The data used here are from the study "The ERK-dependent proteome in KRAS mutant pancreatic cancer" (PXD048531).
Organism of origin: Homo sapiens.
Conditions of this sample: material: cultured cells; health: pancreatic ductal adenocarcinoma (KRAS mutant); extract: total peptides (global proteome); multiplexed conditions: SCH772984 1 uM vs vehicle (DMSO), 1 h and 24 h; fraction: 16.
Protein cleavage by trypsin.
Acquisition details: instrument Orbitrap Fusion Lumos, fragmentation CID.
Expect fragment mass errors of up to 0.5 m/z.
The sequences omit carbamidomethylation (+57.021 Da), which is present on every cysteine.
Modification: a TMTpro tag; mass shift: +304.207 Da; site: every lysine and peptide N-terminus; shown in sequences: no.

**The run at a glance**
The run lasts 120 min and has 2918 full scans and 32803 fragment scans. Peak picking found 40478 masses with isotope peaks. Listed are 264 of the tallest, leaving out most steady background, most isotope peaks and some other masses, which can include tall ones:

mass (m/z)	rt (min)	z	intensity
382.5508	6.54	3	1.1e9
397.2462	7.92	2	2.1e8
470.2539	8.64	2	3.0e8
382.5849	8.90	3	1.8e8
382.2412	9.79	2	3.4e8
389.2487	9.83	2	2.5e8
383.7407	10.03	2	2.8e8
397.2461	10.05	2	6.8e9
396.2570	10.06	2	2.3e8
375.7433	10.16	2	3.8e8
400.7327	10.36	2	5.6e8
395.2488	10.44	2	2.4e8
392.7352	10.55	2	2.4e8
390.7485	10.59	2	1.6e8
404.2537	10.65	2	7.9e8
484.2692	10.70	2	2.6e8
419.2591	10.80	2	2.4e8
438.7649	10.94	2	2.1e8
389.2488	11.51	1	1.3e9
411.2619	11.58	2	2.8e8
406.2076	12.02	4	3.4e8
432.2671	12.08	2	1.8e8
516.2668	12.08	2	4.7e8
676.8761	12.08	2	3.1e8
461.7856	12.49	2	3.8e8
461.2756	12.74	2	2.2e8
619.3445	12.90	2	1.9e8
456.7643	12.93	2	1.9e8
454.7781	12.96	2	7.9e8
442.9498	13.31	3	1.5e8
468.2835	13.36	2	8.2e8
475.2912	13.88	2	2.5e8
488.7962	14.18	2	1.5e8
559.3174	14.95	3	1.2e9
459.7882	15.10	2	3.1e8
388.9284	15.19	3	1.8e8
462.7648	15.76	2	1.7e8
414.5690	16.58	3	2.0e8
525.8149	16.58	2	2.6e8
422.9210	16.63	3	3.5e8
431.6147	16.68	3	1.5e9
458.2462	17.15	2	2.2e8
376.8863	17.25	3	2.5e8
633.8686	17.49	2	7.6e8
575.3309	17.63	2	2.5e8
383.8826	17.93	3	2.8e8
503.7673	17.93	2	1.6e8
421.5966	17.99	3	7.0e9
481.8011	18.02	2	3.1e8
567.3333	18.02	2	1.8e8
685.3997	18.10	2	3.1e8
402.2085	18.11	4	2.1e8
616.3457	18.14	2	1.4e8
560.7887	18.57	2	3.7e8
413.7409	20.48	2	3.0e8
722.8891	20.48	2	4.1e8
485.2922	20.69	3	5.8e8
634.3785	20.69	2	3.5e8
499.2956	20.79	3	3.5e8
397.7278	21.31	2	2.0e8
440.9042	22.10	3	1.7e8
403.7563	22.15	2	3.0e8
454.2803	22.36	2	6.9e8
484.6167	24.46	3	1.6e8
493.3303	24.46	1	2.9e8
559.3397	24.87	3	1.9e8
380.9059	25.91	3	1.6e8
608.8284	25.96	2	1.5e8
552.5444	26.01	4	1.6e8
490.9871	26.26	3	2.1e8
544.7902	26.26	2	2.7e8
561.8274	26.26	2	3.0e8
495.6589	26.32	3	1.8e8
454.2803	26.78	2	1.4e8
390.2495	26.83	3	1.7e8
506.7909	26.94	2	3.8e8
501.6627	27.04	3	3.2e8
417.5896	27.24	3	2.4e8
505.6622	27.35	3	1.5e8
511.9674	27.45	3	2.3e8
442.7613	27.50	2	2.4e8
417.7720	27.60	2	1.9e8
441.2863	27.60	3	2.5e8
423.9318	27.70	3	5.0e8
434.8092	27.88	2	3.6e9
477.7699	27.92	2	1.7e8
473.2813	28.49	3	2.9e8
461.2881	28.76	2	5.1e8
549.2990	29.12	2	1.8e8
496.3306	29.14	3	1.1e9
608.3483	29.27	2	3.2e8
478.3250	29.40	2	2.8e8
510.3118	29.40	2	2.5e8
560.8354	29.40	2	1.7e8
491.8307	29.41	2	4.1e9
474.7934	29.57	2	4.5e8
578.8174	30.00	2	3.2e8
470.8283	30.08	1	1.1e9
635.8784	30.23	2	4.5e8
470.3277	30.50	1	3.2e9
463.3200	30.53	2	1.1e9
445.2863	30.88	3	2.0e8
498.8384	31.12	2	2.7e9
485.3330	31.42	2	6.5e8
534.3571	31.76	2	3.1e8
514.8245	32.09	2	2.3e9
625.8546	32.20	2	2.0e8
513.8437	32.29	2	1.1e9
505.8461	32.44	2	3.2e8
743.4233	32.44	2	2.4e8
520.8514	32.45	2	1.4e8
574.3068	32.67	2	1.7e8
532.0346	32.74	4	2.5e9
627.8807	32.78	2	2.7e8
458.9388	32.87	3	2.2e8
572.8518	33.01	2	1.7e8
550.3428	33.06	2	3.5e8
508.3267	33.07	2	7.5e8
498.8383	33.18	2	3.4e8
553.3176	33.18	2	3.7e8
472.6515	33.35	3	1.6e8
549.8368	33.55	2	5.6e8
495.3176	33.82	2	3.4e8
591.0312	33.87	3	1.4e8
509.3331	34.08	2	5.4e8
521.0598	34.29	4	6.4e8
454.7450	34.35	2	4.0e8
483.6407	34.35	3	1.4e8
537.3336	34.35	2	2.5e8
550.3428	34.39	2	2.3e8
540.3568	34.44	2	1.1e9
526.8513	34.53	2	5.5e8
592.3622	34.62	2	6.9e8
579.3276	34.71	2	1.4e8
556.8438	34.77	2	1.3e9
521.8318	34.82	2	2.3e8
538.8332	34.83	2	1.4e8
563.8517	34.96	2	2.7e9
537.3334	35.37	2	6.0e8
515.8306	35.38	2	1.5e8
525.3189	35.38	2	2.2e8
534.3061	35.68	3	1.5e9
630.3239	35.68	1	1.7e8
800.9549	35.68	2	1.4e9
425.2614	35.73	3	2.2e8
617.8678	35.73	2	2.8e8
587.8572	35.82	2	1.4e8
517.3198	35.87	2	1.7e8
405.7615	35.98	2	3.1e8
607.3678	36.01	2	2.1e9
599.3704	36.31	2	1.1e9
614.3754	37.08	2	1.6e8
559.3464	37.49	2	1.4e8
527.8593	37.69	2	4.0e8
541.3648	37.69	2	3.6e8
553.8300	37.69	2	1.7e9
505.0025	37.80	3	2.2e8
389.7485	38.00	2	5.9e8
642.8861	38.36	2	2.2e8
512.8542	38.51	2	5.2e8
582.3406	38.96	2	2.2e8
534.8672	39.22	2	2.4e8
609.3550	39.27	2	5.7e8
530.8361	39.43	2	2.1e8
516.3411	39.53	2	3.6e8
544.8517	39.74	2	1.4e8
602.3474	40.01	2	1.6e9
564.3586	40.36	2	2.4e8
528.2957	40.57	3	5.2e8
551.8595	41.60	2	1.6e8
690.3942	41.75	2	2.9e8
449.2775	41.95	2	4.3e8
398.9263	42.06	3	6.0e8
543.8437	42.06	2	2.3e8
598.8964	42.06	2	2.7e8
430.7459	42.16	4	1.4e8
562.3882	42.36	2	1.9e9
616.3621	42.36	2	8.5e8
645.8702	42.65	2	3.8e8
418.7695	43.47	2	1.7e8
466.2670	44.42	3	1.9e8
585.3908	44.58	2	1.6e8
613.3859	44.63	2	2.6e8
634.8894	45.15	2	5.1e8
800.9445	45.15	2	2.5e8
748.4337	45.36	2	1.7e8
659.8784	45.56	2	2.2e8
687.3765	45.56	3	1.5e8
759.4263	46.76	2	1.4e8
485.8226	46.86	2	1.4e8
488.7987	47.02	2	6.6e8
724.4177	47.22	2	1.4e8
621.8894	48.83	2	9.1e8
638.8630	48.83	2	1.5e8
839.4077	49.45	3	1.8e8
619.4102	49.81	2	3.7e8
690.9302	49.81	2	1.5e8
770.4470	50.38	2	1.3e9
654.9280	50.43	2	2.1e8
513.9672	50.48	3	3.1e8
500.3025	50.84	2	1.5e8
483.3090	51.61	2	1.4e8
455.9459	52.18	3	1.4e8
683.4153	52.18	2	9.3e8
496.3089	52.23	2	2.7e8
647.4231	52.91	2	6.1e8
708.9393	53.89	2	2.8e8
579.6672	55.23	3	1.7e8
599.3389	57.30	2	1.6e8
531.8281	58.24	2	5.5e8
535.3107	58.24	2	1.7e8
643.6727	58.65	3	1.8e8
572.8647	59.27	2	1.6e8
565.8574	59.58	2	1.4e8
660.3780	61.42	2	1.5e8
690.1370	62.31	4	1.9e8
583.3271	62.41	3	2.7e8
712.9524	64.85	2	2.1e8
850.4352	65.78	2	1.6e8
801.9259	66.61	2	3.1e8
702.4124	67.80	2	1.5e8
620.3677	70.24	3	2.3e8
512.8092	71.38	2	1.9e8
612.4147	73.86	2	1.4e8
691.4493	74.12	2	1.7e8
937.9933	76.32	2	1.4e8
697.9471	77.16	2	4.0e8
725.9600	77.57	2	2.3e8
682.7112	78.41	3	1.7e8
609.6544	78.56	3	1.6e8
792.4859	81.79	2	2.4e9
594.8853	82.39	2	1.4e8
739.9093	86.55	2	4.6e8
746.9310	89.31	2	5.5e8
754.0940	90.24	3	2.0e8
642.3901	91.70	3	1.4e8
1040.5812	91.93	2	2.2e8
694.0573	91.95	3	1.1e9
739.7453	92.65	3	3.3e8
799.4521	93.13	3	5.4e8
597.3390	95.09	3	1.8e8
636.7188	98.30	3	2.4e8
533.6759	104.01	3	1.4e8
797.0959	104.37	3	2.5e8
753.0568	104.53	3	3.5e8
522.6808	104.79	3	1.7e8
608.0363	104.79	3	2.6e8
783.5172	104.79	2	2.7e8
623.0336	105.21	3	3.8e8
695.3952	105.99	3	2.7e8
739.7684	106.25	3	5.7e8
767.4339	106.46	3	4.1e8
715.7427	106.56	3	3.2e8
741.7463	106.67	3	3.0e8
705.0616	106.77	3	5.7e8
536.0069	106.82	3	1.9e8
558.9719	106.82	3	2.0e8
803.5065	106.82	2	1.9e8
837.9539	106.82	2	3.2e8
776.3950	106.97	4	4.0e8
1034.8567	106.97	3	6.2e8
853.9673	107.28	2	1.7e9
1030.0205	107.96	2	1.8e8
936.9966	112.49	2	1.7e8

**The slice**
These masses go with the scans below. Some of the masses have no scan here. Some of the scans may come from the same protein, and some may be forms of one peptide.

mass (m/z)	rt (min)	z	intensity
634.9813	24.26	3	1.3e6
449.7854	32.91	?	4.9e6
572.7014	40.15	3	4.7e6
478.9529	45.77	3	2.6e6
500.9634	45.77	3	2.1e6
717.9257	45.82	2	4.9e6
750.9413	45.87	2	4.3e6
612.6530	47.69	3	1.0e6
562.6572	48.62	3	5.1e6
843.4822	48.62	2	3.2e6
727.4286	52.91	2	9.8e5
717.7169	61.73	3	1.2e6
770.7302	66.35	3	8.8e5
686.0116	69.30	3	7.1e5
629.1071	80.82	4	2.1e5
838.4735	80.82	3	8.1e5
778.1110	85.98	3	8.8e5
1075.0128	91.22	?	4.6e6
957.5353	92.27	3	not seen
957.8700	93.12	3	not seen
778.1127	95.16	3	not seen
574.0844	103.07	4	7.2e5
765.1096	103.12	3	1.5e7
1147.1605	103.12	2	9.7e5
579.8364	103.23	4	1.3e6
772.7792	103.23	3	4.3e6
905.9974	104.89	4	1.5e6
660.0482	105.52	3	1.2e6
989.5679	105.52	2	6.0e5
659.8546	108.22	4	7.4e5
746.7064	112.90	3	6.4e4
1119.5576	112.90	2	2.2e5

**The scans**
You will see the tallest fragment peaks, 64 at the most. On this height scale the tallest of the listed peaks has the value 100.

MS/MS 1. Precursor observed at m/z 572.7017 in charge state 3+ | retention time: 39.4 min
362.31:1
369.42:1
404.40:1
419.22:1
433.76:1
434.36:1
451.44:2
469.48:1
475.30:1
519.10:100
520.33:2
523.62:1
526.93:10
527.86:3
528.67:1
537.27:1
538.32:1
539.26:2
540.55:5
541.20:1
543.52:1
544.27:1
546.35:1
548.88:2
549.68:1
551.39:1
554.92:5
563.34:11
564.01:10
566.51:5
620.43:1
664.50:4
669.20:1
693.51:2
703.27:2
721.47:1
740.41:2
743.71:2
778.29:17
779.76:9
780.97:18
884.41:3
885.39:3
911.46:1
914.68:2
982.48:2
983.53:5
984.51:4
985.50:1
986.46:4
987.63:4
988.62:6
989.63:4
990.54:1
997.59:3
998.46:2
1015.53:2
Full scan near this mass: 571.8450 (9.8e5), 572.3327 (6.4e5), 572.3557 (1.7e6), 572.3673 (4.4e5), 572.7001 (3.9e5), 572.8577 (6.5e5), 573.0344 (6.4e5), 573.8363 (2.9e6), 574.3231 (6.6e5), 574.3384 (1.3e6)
Best match: unknown

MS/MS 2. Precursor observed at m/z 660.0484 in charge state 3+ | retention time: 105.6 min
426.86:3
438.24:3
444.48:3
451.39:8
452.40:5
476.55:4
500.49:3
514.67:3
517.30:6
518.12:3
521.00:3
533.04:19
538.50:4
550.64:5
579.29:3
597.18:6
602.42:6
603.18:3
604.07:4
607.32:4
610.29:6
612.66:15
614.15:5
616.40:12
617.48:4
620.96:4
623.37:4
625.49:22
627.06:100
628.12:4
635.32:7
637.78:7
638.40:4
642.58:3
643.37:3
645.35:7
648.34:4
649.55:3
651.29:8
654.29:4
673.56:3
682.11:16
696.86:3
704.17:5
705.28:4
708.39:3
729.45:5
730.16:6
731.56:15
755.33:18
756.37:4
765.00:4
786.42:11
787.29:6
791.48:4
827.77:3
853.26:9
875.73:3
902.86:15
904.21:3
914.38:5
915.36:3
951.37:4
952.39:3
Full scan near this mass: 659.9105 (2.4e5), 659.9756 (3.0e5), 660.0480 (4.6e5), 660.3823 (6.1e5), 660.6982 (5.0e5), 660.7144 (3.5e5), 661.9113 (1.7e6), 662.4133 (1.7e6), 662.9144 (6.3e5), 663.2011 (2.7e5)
Best match: YSSIPVIQGIVNEVR (0.99)
Source protein: Conserved oligomeric Golgi complex subunit 8 (COG8, Q96MW5)
Assigned peaks: 625.49 (b9++); 533.04 (b7++); 755.33 (b4); 682.11 (b10++); 731.56 (b11++); 902.86 (b14++); 612.66 (y11++); 616.40 (y5); 786.42 (y7); 853.26 (b13++); 517.30 (y4); 787.29 (y7 isotope); 729.45 (y6); 756.37 (b4 isotope); 617.48 (y5 isotope)

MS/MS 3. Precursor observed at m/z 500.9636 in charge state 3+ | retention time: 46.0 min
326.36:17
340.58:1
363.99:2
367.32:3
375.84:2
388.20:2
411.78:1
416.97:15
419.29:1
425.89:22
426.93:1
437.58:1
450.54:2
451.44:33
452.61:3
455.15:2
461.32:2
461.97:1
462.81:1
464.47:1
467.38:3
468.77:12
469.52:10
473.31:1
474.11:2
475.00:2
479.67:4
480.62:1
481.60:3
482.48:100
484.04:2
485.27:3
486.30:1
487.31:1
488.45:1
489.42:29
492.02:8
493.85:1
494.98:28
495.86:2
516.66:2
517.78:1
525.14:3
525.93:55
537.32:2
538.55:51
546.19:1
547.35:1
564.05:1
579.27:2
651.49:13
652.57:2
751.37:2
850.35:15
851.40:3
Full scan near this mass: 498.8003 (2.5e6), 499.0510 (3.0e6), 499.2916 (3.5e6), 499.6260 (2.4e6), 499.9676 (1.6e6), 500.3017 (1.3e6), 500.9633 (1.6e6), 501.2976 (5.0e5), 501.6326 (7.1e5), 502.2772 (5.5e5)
Best match: TEESVISK (0.99)
Source protein: Glomulin (GLMN, Q92990)
Assigned peaks: 482.48 (b6++); 525.93 (b7++); 538.55 (y2); 451.44 (y1); 494.98 (precursor-H2O+++); 425.89 (b5++); 326.36 (y3++); 850.35 (b5); 416.97 (b5-H2O++); 651.49 (y3); 851.40 (b5 isotope); 452.61 (y1 isotope); 751.37 (b4); 652.57 (y3 isotope)

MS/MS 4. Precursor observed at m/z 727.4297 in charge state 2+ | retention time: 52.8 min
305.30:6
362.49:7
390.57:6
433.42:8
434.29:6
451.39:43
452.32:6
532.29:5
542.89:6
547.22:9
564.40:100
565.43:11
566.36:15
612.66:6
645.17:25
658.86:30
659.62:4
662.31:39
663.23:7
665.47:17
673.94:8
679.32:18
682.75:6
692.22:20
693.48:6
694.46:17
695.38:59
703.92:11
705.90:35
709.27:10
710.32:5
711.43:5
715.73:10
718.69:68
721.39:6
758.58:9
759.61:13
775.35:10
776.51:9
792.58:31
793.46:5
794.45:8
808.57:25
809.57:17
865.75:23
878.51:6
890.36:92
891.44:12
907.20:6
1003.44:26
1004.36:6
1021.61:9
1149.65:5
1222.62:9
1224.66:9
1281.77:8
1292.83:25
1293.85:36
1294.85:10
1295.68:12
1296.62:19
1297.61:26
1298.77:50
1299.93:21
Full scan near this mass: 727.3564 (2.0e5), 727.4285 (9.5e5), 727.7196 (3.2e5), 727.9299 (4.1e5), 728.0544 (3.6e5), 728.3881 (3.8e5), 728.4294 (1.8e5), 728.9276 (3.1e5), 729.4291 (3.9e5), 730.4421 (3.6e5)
Best match: GANDLDIK (0.99)
Source protein: Collagen alpha-2(V) chain (COL5A2, P05997)
Assigned peaks: 564.40 (y2); 890.36 (b6); 718.69 (precursor-H2O++); 451.39 (y1); 662.31 (b4); 792.58 (y4); 1003.44 (b7); 645.17 (b4-NH3); 679.32 (y3); 891.44 (b6 isotope); 565.43 (y2 isotope); 775.35 (b5); 547.22 (b3); 1021.61 (y6); 433.42 (b2 or y1-H2O); 663.23 (b4 isotope); 452.32 (y1 isotope); 1004.36 (b7 isotope); 793.46 (y4 isotope)

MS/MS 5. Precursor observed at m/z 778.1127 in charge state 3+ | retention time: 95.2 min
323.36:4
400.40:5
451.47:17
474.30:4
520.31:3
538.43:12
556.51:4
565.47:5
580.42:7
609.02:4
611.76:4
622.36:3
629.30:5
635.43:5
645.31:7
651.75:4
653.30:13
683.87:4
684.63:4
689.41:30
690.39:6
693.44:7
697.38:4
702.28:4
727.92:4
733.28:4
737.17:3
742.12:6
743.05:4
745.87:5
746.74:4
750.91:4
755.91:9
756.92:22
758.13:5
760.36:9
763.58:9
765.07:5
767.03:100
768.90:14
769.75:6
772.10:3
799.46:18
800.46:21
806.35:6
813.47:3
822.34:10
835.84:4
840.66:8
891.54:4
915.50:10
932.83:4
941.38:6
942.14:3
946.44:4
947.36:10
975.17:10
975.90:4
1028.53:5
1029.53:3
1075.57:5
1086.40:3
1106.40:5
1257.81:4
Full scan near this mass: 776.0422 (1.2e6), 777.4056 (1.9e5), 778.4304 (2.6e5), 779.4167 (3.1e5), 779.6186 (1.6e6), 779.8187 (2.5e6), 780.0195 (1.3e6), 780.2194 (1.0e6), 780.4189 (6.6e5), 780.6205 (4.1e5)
Best match: SQDAQLVLLNM(ox)PGPPK (0.99)
Source protein: Solute carrier family 12 member 7 (SLC12A7, Q9Y666)
Assigned peaks: 767.03 (b11++); 689.41 (b4-NH3); 799.46 (y5); 451.47 (y1); 947.36 (b6); 693.44 (y10++); 580.42 (b8++); 645.31 (y3); 690.39 (b4-NH3 isotope); 1028.53 (b7-H2O); 702.28 (y4); 946.44 (y6); 520.31 (b2)

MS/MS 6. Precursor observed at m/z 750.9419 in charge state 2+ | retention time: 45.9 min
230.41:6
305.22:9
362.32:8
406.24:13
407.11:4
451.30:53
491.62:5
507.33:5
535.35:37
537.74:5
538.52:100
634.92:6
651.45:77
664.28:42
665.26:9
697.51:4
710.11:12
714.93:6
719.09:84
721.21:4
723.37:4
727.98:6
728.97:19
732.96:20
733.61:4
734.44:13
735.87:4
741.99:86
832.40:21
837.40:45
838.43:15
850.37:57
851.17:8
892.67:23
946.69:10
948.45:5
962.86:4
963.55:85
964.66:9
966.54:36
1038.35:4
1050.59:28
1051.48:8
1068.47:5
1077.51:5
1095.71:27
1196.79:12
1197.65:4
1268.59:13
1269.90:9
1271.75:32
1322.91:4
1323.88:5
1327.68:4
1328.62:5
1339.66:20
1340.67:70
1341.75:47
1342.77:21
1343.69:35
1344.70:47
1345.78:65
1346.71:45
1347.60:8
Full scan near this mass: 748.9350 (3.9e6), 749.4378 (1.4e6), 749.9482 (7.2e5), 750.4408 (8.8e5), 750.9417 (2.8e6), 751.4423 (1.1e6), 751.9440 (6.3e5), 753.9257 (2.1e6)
The same neutral mass as scan 3, in a different charge state and at about the same time. Recurring here: that scan's b5, y1, y2 and y3.
Best match: TEESVISK (0.99)
Source protein: Glomulin (GLMN, Q92990)
Assigned peaks: 538.52 (y2); 741.99 (precursor-H2O++); 963.55 (b6); 651.45 (y3); 850.37 (b5); 451.30 (y1); 837.40 (y5); 664.28 (b3); 535.35 (b2); 966.54 (y6); 1050.59 (b7); 1095.71 (y7); 832.40 (b5-H2O); 838.43 (y5 isotope); 406.24 (b1); 964.66 (b6 isotope); 665.26 (b3 isotope); 1051.48 (b7 isotope); 851.17 (b5 isotope); 507.33 (a2); 1077.51 (y7-H2O); 948.45 (y6-H2O); 407.11 (b1 isotope); 723.37 (a4)

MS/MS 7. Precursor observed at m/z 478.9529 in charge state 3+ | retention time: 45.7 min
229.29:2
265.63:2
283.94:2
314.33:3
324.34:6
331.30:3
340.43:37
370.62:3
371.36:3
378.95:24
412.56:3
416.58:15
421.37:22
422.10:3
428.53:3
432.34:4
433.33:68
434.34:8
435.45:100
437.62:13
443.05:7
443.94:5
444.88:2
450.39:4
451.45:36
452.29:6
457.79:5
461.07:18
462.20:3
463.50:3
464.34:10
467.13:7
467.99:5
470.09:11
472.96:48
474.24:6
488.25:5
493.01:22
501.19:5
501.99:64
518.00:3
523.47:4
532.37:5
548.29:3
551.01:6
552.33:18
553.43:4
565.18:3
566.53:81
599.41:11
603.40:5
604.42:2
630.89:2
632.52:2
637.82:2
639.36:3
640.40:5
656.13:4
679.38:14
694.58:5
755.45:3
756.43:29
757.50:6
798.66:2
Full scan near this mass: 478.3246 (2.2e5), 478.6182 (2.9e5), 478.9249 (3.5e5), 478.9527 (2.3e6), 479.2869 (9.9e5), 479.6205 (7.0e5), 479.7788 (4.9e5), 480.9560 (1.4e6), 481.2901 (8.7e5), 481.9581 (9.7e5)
Best match: QPPEIDK (0.95)
Source protein: Protein LYRIC (MTDH, Q86UE4)
Assigned peaks: 435.45 (b5++); 566.53 (y2); 433.33 (b1); 501.99 (y6++); 472.96 (precursor-H2O+++); 340.43 (y3++); 451.45 (y1); 756.43 (b4); 378.95 (b4++); 493.01 (b6++ or y6-H2O++); 679.38 (y3); 599.41 (a3); 452.29 (y1 isotope); 757.50 (b4 isotope)

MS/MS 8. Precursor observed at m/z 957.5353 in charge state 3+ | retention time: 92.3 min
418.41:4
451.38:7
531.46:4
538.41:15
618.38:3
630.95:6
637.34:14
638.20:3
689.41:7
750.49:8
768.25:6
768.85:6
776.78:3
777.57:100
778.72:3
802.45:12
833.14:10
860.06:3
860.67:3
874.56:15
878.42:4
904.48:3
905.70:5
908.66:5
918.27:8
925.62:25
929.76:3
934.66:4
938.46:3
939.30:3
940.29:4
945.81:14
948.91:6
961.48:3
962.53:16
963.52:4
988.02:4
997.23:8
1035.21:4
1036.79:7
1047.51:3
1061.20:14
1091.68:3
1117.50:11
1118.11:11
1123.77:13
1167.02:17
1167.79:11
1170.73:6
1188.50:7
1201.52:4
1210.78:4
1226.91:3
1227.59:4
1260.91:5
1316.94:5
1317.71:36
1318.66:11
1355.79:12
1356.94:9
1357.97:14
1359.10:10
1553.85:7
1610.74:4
Best match: LLSALCPEEPPVHSSAQIVSK (0.99)
Source protein: Translation initiation factor eIF2B subunit gamma (EIF2B3, Q9NR50)
Assigned peaks: 777.57 (y12++); 1317.71 (b9); 1167.02 (b19++); 962.53 (b6); 874.56 (b13++); 538.41 (y2); 637.34 (y3); 1061.20 (b17++); 1123.77 (y8); 802.45 (b5); 1117.50 (b18++); 1318.66 (b9 isotope); 833.14 (y13-H2O++); 750.49 (y4); 918.27 (b14++); 997.23 (b16++); 451.38 (y1); 1553.85 (y12); 1036.79 (y7); 689.41 (b4); 1188.50 (b8); 1260.91 (y9); 1035.21 (y16++); 878.42 (y5); 418.41 (b1); 1210.78 (b20++); 1610.74 (b12); 988.02 (b16-H2O++); 963.52 (b6 isotope); 531.46 (b2); 638.20 (y3 isotope); 618.38 (b3); 1091.68 (y17++); 860.67 (y5-H2O); 961.48 (b15++)

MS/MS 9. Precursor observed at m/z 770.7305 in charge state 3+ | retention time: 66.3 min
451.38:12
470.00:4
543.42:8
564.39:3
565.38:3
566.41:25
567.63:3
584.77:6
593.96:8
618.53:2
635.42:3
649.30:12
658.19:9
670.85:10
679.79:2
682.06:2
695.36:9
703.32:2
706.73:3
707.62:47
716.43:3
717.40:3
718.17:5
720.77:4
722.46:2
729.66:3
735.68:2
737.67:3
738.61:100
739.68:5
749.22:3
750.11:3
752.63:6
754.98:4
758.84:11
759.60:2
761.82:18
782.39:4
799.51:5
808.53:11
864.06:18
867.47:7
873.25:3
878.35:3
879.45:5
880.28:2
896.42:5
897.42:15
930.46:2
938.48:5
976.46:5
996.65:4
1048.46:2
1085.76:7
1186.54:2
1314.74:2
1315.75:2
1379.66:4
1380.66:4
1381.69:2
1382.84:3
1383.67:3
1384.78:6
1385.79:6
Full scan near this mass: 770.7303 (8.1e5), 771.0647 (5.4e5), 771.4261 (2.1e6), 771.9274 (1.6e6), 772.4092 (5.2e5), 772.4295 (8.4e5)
Best match: TCTTVAFTQVN(deam)SEDK (0.90)
Source protein: Large ribosomal subunit protein eL8 (RPL7A, P62424)
Assigned peaks: 707.62 (b10++); 566.41 (y2 or b2); 864.06 (b13-H2O++ or y13-H2O++); 897.42 (y5); 649.30 (b3-H2O or b9-H2O++); 451.38 (y1); 808.53 (b12++); 695.36 (y3); 658.19 (b9++); 593.96 (b8++); 543.42 (b7++); 867.47 (b5); 1085.76 (b7); 938.48 (b6); 879.45 (y5-H2O); 996.65 (y6); 782.39 (y4); 1314.74 (b9); 722.46 (y10++); 880.28 (y5-H2O isotope); 1186.54 (b8); 1315.75 (b9 isotope)

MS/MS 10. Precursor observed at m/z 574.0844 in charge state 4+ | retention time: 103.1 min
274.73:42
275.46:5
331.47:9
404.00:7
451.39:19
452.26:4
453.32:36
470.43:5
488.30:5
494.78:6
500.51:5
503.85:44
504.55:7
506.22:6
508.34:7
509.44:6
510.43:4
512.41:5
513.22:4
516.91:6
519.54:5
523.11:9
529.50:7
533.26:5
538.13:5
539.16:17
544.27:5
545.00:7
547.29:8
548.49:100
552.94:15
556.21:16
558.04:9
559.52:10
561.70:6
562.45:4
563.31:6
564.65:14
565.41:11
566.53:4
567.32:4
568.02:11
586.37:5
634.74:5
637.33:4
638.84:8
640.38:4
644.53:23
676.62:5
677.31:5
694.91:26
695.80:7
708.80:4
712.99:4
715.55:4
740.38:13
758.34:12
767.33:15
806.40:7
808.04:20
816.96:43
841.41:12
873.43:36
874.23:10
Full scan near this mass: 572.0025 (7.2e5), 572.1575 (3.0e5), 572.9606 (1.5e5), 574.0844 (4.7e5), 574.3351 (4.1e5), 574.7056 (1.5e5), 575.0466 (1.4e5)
Best match: VEGTDVTGIEEVVIPK (0.99)
Source protein: Small ribosomal subunit protein mS39 (PTCD3, Q96EY7)
Assigned peaks: 548.49 (y2); 503.85 (b7++); 816.96 (b13++); 274.73 (y2++); 453.32 (b6++); 873.43 (b14++); 694.91 (y10++); 644.53 (y9++ or b10-H2O++); 808.04 (b13-H2O++); 451.39 (y1); 767.33 (b12++); 559.52 (y7++); 331.47 (y3++); 806.40 (b5); 533.26 (b2); 452.26 (y1 isotope)

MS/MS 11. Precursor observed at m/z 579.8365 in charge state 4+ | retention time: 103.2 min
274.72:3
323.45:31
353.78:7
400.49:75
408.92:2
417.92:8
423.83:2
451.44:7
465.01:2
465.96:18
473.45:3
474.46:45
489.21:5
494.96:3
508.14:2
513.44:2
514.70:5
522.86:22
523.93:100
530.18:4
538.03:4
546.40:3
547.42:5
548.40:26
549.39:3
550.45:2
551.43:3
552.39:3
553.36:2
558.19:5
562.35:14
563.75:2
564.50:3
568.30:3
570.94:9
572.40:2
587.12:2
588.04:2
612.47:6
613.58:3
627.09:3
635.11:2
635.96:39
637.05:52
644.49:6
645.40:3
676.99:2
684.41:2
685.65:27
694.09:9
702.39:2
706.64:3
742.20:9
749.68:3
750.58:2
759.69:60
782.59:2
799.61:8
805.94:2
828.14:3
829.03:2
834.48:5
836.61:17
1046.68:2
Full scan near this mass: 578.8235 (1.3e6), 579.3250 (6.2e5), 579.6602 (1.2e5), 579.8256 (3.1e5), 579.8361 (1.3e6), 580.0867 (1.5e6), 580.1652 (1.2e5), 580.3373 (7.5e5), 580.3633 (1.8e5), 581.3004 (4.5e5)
Compared with scan 5, the neutral mass is about 16.00 Da lighter. Recurring here: scan 5's y1, y4 and y5. Moved by the same mass, divided by the ion's charge: that scan's y10++ to 685.65.
Best match: SQDAQLVLLNMPGPPK (0.99)
Source protein: Solute carrier family 12 member 7 (SLC12A7, Q9Y666)
Assigned peaks: 523.93 (b7++); 400.49 (y5++); 759.69 (b11++); 637.05 (b9++); 474.46 (b6++); 635.96 (y9++); 323.45 (y3++); 685.65 (y10++); 548.40 (y2); 522.86 (y7++); 465.96 (y6++); 836.61 (b13++); 742.20 (y11++); 694.09 (b10++); 799.61 (y5); 451.44 (y1); 834.48 (b5); 549.39 (y2 isotope); 782.59 (y5-NH3); 702.39 (y4); 1046.68 (b7)

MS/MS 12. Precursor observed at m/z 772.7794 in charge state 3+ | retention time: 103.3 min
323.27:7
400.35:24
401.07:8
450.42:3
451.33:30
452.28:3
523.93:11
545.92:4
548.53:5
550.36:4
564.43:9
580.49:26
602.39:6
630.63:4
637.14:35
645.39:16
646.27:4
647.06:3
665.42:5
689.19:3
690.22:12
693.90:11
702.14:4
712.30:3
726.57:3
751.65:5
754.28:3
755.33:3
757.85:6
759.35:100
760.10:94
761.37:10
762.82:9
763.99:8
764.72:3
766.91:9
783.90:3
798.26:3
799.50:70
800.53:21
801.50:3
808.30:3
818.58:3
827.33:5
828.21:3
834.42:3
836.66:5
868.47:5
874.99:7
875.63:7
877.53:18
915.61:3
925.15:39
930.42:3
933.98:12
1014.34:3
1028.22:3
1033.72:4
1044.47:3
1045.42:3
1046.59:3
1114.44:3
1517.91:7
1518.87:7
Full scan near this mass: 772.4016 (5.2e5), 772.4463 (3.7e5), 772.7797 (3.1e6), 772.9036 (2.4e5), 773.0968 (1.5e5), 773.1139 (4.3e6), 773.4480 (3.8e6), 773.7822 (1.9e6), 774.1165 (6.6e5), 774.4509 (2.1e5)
Same neutral mass as scan 11, at another charge and at about the same time. Recurring here: scan 11's b10++, b11++, b13++, y1, y2, y3++, y5 and y5++.
Best match: SQDAQLVLLNMPGPPK (0.99)
Source protein: Solute carrier family 12 member 7 (SLC12A7, Q9Y666)
Assigned peaks: 759.35 (b11++); 799.50 (y5); 637.14 (b9++); 451.33 (y1); 580.49 (b8++); 400.35 (y5++); 800.53 (y5 isotope); 645.39 (y3); 933.98 (b15++); 523.93 (b7++); 693.90 (b10++); 766.91 (precursor-H2O+++); 1517.91 (b11); 1518.87 (b11 isotope); 323.27 (y3++); 836.66 (b13++); 548.53 (y2); 646.27 (y3 isotope); 452.28 (y1 isotope); 834.42 (b5); 1046.59 (b7); 1044.47 (y7)

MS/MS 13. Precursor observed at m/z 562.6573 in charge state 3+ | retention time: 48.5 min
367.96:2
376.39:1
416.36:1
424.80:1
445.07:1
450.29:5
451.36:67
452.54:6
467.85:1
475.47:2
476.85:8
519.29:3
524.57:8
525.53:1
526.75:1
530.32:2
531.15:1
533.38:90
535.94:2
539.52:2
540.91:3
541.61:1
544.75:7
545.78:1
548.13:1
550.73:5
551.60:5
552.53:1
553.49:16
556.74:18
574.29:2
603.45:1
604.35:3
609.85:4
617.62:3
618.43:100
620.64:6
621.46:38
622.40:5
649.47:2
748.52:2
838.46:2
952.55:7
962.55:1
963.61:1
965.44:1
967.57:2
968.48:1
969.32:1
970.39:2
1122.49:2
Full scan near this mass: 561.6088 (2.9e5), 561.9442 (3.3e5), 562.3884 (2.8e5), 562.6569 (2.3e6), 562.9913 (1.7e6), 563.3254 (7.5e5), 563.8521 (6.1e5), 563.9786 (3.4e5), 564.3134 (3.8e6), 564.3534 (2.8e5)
Best match: STSEENIGIK (0.99)
Source protein: Glomulin (GLMN, Q92990)
Assigned peaks: 618.43 (b9++); 533.38 (b7++); 451.36 (y1); 621.46 (y3); 556.74 (precursor-H2O+++); 524.57 (b7-H2O++); 476.85 (b6++); 952.55 (b6); 452.54 (y1 isotope); 622.40 (y3 isotope); 604.35 (y3-NH3); 1122.49 (b8); 367.96 (y4++)

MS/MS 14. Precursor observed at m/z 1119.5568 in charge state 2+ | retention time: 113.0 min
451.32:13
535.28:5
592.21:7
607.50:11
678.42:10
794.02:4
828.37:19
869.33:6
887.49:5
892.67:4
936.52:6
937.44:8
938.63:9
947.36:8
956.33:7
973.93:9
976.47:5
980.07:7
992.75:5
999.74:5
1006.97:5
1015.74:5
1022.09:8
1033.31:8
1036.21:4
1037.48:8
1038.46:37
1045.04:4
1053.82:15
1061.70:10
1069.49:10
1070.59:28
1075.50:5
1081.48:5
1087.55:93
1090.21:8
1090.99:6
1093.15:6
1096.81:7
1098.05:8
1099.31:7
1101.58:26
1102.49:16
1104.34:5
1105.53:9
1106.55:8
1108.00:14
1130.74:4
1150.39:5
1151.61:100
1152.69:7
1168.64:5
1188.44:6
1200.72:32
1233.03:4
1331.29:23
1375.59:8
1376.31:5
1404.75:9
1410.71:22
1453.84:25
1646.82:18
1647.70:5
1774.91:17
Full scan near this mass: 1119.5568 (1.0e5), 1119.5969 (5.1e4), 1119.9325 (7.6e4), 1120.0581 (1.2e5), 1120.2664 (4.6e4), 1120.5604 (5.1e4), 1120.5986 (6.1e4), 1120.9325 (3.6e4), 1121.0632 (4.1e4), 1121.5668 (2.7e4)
Best match: MGS(ph)PAPLLPGDLLGGGSDSI (0.85)
Source protein: Trinucleotide repeat-containing gene 6B protein (TNRC6B, Q9UPQ9)
Assigned peaks: 1151.61 (b8); 1087.55 (y12); 1038.46 (b7); 1200.72 (y13); 1070.59 (precursor-H3PO4++); 1410.71 (y15); 828.37 (b5); 1646.82 (b13); 1069.49 (y12-H2O); 1152.69 (b8 isotope); 592.21 (y7); 1647.70 (b13 isotope); 535.28 (y6)

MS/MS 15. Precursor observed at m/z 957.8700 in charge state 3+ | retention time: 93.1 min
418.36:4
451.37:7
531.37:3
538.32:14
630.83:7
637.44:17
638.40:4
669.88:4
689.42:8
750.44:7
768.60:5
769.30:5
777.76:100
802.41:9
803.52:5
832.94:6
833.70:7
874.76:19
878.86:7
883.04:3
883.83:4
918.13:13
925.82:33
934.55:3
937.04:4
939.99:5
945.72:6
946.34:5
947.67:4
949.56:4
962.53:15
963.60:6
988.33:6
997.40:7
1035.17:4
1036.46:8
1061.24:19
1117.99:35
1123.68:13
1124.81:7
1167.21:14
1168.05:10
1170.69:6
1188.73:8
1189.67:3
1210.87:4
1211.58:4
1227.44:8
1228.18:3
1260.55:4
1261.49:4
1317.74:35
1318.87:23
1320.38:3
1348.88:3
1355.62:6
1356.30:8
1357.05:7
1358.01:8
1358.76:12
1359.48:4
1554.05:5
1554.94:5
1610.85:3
Best match: LLSALCPEEPPVHSSAQIVSK with an M+1 precursor (0.99)
Source protein: Translation initiation factor eIF2B subunit gamma (EIF2B3, Q9NR50)
Assigned peaks: 777.76 (y12++); 1117.99 (b18++); 1317.74 (b9); 1318.87 (b9 isotope); 874.76 (b13++); 1061.24 (b17++); 637.44 (y3); 962.53 (b6); 1167.21 (b19++); 538.32 (y2); 918.13 (b14++); 1123.68 (y8); 802.41 (b5); 1036.46 (y7); 1227.44 (y20++); 689.42 (b4); 1188.73 (b8); 1124.81 (y8 isotope); 630.83 (y9++); 750.44 (y4); 451.37 (y1); 963.60 (b6 isotope); 803.52 (b5 isotope); 418.36 (b1); 1035.17 (y16++); 949.56 (y6); 1210.87 (b20++); 638.40 (y3 isotope); 934.55 (a6); 1610.85 (b12); 1189.67 (b8 isotope); 531.37 (b2)

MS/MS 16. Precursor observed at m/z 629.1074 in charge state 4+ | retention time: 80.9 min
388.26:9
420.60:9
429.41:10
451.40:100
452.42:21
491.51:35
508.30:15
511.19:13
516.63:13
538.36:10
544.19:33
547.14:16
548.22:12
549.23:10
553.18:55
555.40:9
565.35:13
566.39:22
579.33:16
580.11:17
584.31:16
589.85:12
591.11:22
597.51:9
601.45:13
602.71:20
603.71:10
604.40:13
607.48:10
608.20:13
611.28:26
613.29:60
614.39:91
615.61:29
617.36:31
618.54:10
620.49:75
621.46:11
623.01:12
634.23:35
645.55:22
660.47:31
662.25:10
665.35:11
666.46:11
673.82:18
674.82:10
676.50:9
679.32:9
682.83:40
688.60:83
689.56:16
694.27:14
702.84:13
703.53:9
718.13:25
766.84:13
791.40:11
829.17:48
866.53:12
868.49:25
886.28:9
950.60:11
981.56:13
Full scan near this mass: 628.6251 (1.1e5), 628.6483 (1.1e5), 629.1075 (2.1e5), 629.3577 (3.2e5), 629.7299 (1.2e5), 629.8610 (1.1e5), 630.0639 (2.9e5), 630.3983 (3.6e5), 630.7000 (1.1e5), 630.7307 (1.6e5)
Best match: LFTSDLQDKNEYK (0.99)
Source protein: Nucleoporin Nup37 (NUP37, Q8NFH4)
Assigned peaks: 451.40 (y1); 614.39 (y2); 613.29 (b8++); 829.17 (b9++); 491.51 (b6++); 868.49 (b5); 452.42 (y1 isotope); 565.35 (b2); 702.84 (y6++); 981.56 (b6); 666.46 (b3); 950.60 (b11++); 886.28 (b10++); 555.40 (b7++)

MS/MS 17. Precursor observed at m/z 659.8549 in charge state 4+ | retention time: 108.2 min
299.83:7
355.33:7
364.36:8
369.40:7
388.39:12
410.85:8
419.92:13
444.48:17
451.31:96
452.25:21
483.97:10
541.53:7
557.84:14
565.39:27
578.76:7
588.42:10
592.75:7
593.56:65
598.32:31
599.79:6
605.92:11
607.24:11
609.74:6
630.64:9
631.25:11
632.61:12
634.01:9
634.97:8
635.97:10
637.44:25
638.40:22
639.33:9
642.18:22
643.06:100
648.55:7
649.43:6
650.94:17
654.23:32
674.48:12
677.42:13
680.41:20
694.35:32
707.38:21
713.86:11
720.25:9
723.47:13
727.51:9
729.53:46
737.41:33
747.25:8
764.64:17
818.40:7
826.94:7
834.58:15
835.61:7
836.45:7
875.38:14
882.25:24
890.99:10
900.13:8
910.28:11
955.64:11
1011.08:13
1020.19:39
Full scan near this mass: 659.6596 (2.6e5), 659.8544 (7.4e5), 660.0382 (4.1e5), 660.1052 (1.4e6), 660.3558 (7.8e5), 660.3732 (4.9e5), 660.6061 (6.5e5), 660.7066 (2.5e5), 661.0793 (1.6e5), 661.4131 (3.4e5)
Best match: GYLVTQDELDQTLEEFK (0.99)
Source protein: DNA-directed RNA polymerases I, II, and III subunit RPABC1 (POLR2E, P19388)
Assigned peaks: 451.31 (y1); 1020.19 (b15++); 737.41 (b4); 598.32 (y2); 452.25 (y1 isotope); 834.58 (b12++); 1011.08 (b15-H2O++); 605.92 (b8++); 955.64 (b14++); 713.86 (y9++); 890.99 (b13++ or y12-H2O++); 727.51 (y3); 900.13 (y12++); 364.36 (y3++); 299.83 (y2++); 826.94 (y11-H2O++); 599.79 (y7++)

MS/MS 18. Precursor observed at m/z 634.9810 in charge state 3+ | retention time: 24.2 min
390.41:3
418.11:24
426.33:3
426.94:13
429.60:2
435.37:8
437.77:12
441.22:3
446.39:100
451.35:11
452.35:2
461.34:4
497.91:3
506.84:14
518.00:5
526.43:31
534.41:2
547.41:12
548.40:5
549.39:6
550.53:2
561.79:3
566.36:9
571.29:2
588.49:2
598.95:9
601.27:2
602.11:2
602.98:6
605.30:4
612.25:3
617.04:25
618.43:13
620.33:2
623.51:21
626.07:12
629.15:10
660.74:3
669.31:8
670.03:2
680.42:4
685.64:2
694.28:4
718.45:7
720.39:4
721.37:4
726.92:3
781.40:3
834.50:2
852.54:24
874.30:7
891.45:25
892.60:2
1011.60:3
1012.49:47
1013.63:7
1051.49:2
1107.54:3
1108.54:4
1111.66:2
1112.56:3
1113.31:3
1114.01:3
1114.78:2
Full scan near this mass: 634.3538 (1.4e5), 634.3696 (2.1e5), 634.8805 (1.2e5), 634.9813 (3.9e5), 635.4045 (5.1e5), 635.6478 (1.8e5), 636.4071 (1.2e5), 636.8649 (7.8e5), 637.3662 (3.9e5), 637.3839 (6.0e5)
Best match: GATCSACPNNDK (0.99)
Source protein: Glioma pathogenesis-related protein 1 (GLIPR1, P48060)
Assigned peaks: 446.39 (y5++); 1012.49 (b7); 526.43 (y6++); 891.45 (y5); 852.54 (b6); 506.84 (b7++); 426.94 (b6++); 451.35 (y1); 629.15 (precursor-H2O+++); 566.36 (y2); 669.31 (b10++); 1013.63 (b7 isotope); 549.39 (y2-NH3); 694.28 (b4); 680.42 (y3); 605.30 (y8++); 561.79 (y7++); 781.40 (b5); 1051.49 (y6); 452.35 (y1 isotope); 892.60 (y5 isotope); 534.41 (b3); 550.53 (y2-NH3 isotope)

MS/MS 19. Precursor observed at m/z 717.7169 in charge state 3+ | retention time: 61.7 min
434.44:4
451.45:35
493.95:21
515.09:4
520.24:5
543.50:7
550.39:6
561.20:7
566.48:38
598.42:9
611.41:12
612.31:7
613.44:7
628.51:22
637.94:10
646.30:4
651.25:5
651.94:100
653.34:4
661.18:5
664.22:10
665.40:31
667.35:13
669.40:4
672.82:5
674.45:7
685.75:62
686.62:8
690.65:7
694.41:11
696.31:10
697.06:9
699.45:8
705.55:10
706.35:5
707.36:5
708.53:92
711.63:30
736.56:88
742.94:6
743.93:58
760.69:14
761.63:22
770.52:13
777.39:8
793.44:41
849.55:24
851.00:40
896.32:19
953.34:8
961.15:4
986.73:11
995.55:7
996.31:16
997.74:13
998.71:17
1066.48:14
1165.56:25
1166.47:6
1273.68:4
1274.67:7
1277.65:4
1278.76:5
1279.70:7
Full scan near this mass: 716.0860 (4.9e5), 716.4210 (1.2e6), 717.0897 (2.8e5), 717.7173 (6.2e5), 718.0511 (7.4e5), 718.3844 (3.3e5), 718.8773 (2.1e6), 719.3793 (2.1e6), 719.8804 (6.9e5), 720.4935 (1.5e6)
Best match: CSDNDGIVHIAVDK (0.99)
Source protein: Inner nuclear membrane protein Man1 (LEMD3, Q9Y2U8)
Assigned peaks: 651.94 (b9++); 708.53 (b10++); 736.56 (y4); 685.75 (y10++); 743.93 (b11++); 793.44 (b12++); 851.00 (b13++); 566.48 (y2); 451.45 (y1); 665.40 (y3); 711.63 (precursor-H2O+++); 1165.56 (b8); 849.55 (y5); 628.51 (y9++); 493.95 (y6++); 896.32 (b5); 1066.48 (b7); 667.35 (b3); 986.73 (y6); 953.34 (b6); 699.45 (b10-H2O++); 543.50 (y7++); 742.94 (y11++); 1166.47 (b8 isotope)

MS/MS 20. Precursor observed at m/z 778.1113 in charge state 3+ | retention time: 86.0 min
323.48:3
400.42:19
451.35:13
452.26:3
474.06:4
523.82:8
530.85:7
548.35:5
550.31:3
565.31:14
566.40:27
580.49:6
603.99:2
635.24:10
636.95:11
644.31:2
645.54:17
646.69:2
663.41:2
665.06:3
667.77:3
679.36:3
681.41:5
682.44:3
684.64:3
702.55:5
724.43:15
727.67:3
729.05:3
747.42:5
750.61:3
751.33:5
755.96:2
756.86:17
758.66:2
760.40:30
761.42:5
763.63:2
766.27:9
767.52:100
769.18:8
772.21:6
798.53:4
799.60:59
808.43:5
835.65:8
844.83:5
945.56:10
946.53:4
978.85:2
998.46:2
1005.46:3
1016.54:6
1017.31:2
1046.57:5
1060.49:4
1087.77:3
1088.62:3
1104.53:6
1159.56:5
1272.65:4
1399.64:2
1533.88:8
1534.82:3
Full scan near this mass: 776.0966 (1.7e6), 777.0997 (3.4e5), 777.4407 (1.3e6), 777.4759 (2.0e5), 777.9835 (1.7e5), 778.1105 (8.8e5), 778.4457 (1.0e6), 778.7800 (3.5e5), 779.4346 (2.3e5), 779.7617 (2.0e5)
Same precursor as scan 5, but 9 min earlier. Shared peaks include scan 5's b8++, b11++, y1, y3, y4 and y5.
Best match: SQDAQLVLLNM(ox)PGPPK (0.99)
Source protein: Solute carrier family 12 member 7 (SLC12A7, Q9Y666)
Assigned peaks: 767.52 (b11++); 799.60 (y5); 400.42 (y5++); 645.54 (y3); 451.35 (y1); 636.95 (b9++); 635.24 (b3); 523.82 (b7++); 1533.88 (b11); 530.85 (y7++); 580.49 (b8++); 1046.57 (b7); 548.35 (y2); 702.55 (y4); 1060.49 (y7); 1272.65 (b9); 1534.82 (b11 isotope); 452.26 (y1 isotope); 646.69 (y3 isotope)

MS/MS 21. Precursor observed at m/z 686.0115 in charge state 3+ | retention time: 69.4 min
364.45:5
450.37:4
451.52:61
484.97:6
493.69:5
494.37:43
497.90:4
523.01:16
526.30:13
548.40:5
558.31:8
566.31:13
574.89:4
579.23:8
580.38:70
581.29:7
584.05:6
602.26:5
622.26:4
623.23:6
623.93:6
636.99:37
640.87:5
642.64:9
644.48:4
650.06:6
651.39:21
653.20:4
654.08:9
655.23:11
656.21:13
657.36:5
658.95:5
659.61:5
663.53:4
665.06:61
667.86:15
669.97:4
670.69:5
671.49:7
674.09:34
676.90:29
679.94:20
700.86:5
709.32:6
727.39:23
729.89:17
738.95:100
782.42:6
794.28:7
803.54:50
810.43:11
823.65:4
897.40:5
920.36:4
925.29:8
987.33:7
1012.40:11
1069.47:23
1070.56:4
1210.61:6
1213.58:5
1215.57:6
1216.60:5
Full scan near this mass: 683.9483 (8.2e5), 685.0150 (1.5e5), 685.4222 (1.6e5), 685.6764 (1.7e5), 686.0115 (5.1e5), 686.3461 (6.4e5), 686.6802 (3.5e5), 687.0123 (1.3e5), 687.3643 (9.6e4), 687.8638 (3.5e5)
Best match: DMGTTDSGPYFEK (0.99)
Source protein: Trinucleotide repeat-containing gene 6B protein (TNRC6B, Q9UPQ9)
Assigned peaks: 738.95 (b11++); 580.38 (y2); 665.06 (b10++); 803.54 (b12++); 494.37 (y5++); 674.09 (y9++); 727.39 (y3); 1069.47 (b8); 679.94 (precursor-H2O+++); 729.89 (b11-H2O++); 523.01 (y6++); 526.30 (b8-H2O++); 656.21 (b10-H2O++); 566.31 (y7++); 1012.40 (b7); 810.43 (b5); 925.29 (b6); 581.29 (y2 isotope); 623.93 (y8++); 709.32 (b4); 782.42 (a5); 1070.56 (b8 isotope)

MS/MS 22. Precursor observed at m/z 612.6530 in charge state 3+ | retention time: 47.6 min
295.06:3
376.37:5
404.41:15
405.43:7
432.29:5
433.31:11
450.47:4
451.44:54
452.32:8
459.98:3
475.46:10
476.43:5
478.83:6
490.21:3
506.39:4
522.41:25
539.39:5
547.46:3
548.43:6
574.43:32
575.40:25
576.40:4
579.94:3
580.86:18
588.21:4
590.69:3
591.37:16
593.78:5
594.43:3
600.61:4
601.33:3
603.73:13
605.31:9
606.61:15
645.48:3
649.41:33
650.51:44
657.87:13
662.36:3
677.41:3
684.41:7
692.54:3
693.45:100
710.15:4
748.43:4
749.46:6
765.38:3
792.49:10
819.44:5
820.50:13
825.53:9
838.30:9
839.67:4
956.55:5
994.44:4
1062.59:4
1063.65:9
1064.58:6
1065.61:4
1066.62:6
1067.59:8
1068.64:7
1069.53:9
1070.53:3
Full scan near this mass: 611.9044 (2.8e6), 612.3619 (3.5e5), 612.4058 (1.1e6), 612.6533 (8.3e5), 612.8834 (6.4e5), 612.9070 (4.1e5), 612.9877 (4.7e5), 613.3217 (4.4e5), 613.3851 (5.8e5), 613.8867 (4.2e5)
Best match: NSVGYMDDQAK (0.99)
Source protein: Collagen alpha-2(V) chain (COL5A2, P05997)
Assigned peaks: 693.45 (b10++); 451.44 (y1); 650.51 (y3); 522.41 (y2); 404.41 (b5-H2O++); 657.87 (b9++); 433.31 (y1-H2O); 825.53 (b5); 605.31 (b3); 452.32 (y1 isotope); 478.83 (b6++); 956.55 (b6); 662.36 (b4)

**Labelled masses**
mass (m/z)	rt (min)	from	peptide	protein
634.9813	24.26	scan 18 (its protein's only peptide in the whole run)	GATCSACPNNDK	GLIPR1 (rests on one peptide)
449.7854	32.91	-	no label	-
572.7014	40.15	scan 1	no label	-
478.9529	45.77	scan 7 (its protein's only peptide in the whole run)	QPPEIDK	MTDH (rests on one peptide)
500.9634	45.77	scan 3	TEESVISK	GLMN
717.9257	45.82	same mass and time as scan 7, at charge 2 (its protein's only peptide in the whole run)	QPPEIDK	MTDH (rests on one peptide)
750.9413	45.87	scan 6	TEESVISK	GLMN
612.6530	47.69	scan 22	NSVGYMDDQAK	COL5A2
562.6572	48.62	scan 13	STSEENIGIK	GLMN
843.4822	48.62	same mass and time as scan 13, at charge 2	STSEENIGIK	GLMN
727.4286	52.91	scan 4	GANDLDIK	COL5A2
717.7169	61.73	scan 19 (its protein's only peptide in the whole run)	CSDNDGIVHIAVDK	LEMD3 (rests on one peptide)
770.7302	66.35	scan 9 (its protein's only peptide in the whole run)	TCTTVAFTQVN(deam)SEDK	RPL7A (rests on one peptide)
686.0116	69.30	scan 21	DMGTTDSGPYFEK	TNRC6B
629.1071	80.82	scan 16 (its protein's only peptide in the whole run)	LFTSDLQDKNEYK	NUP37 (rests on one peptide)
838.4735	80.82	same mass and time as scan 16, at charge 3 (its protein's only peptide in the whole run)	LFTSDLQDKNEYK	NUP37 (rests on one peptide)
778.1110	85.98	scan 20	SQDAQLVLLNM(ox)PGPPK	SLC12A7
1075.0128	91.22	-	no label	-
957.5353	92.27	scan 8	LLSALCPEEPPVHSSAQIVSK	EIF2B3
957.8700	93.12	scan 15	LLSALCPEEPPVHSSAQIVSK with an M+1 precursor	EIF2B3
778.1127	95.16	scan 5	SQDAQLVLLNM(ox)PGPPK	SLC12A7
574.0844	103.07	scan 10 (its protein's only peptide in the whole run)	VEGTDVTGIEEVVIPK	PTCD3 (rests on one peptide)
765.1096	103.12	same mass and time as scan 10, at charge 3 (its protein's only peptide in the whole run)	VEGTDVTGIEEVVIPK	PTCD3 (rests on one peptide)
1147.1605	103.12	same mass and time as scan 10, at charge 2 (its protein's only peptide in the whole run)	VEGTDVTGIEEVVIPK	PTCD3 (rests on one peptide)
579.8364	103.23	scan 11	SQDAQLVLLNMPGPPK	SLC12A7
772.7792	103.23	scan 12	SQDAQLVLLNMPGPPK	SLC12A7
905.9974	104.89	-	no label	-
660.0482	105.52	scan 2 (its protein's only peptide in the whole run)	YSSIPVIQGIVNEVR	COG8 (rests on one peptide)
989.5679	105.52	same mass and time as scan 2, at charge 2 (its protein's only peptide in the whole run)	YSSIPVIQGIVNEVR	COG8 (rests on one peptide)
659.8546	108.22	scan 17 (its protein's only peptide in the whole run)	GYLVTQDELDQTLEEFK	POLR2E (rests on one peptide)
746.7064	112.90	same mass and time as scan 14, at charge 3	MGS(ph)PAPLLPGDLLGGGSDSI	TNRC6B
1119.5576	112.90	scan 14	MGS(ph)PAPLLPGDLLGGGSDSI	TNRC6B

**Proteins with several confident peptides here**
- Scans 3, 6 and 13: 2 peptides of Glomulin (GLMN, Q92990). These scans cover residues 327-334 and 585-594 of its 594 residues.
- Scans 4 and 22: 2 peptides of Collagen alpha-2(V) chain (COL5A2, P05997). These scans cover residues 1407-1417 and 1427-1434 of its 1499 residues.
- Scans 14 and 21: 2 peptides of Trinucleotide repeat-containing gene 6B protein (TNRC6B, Q9UPQ9). These scans cover residues 1125-1137 and 1814-1833 of its 1833 residues.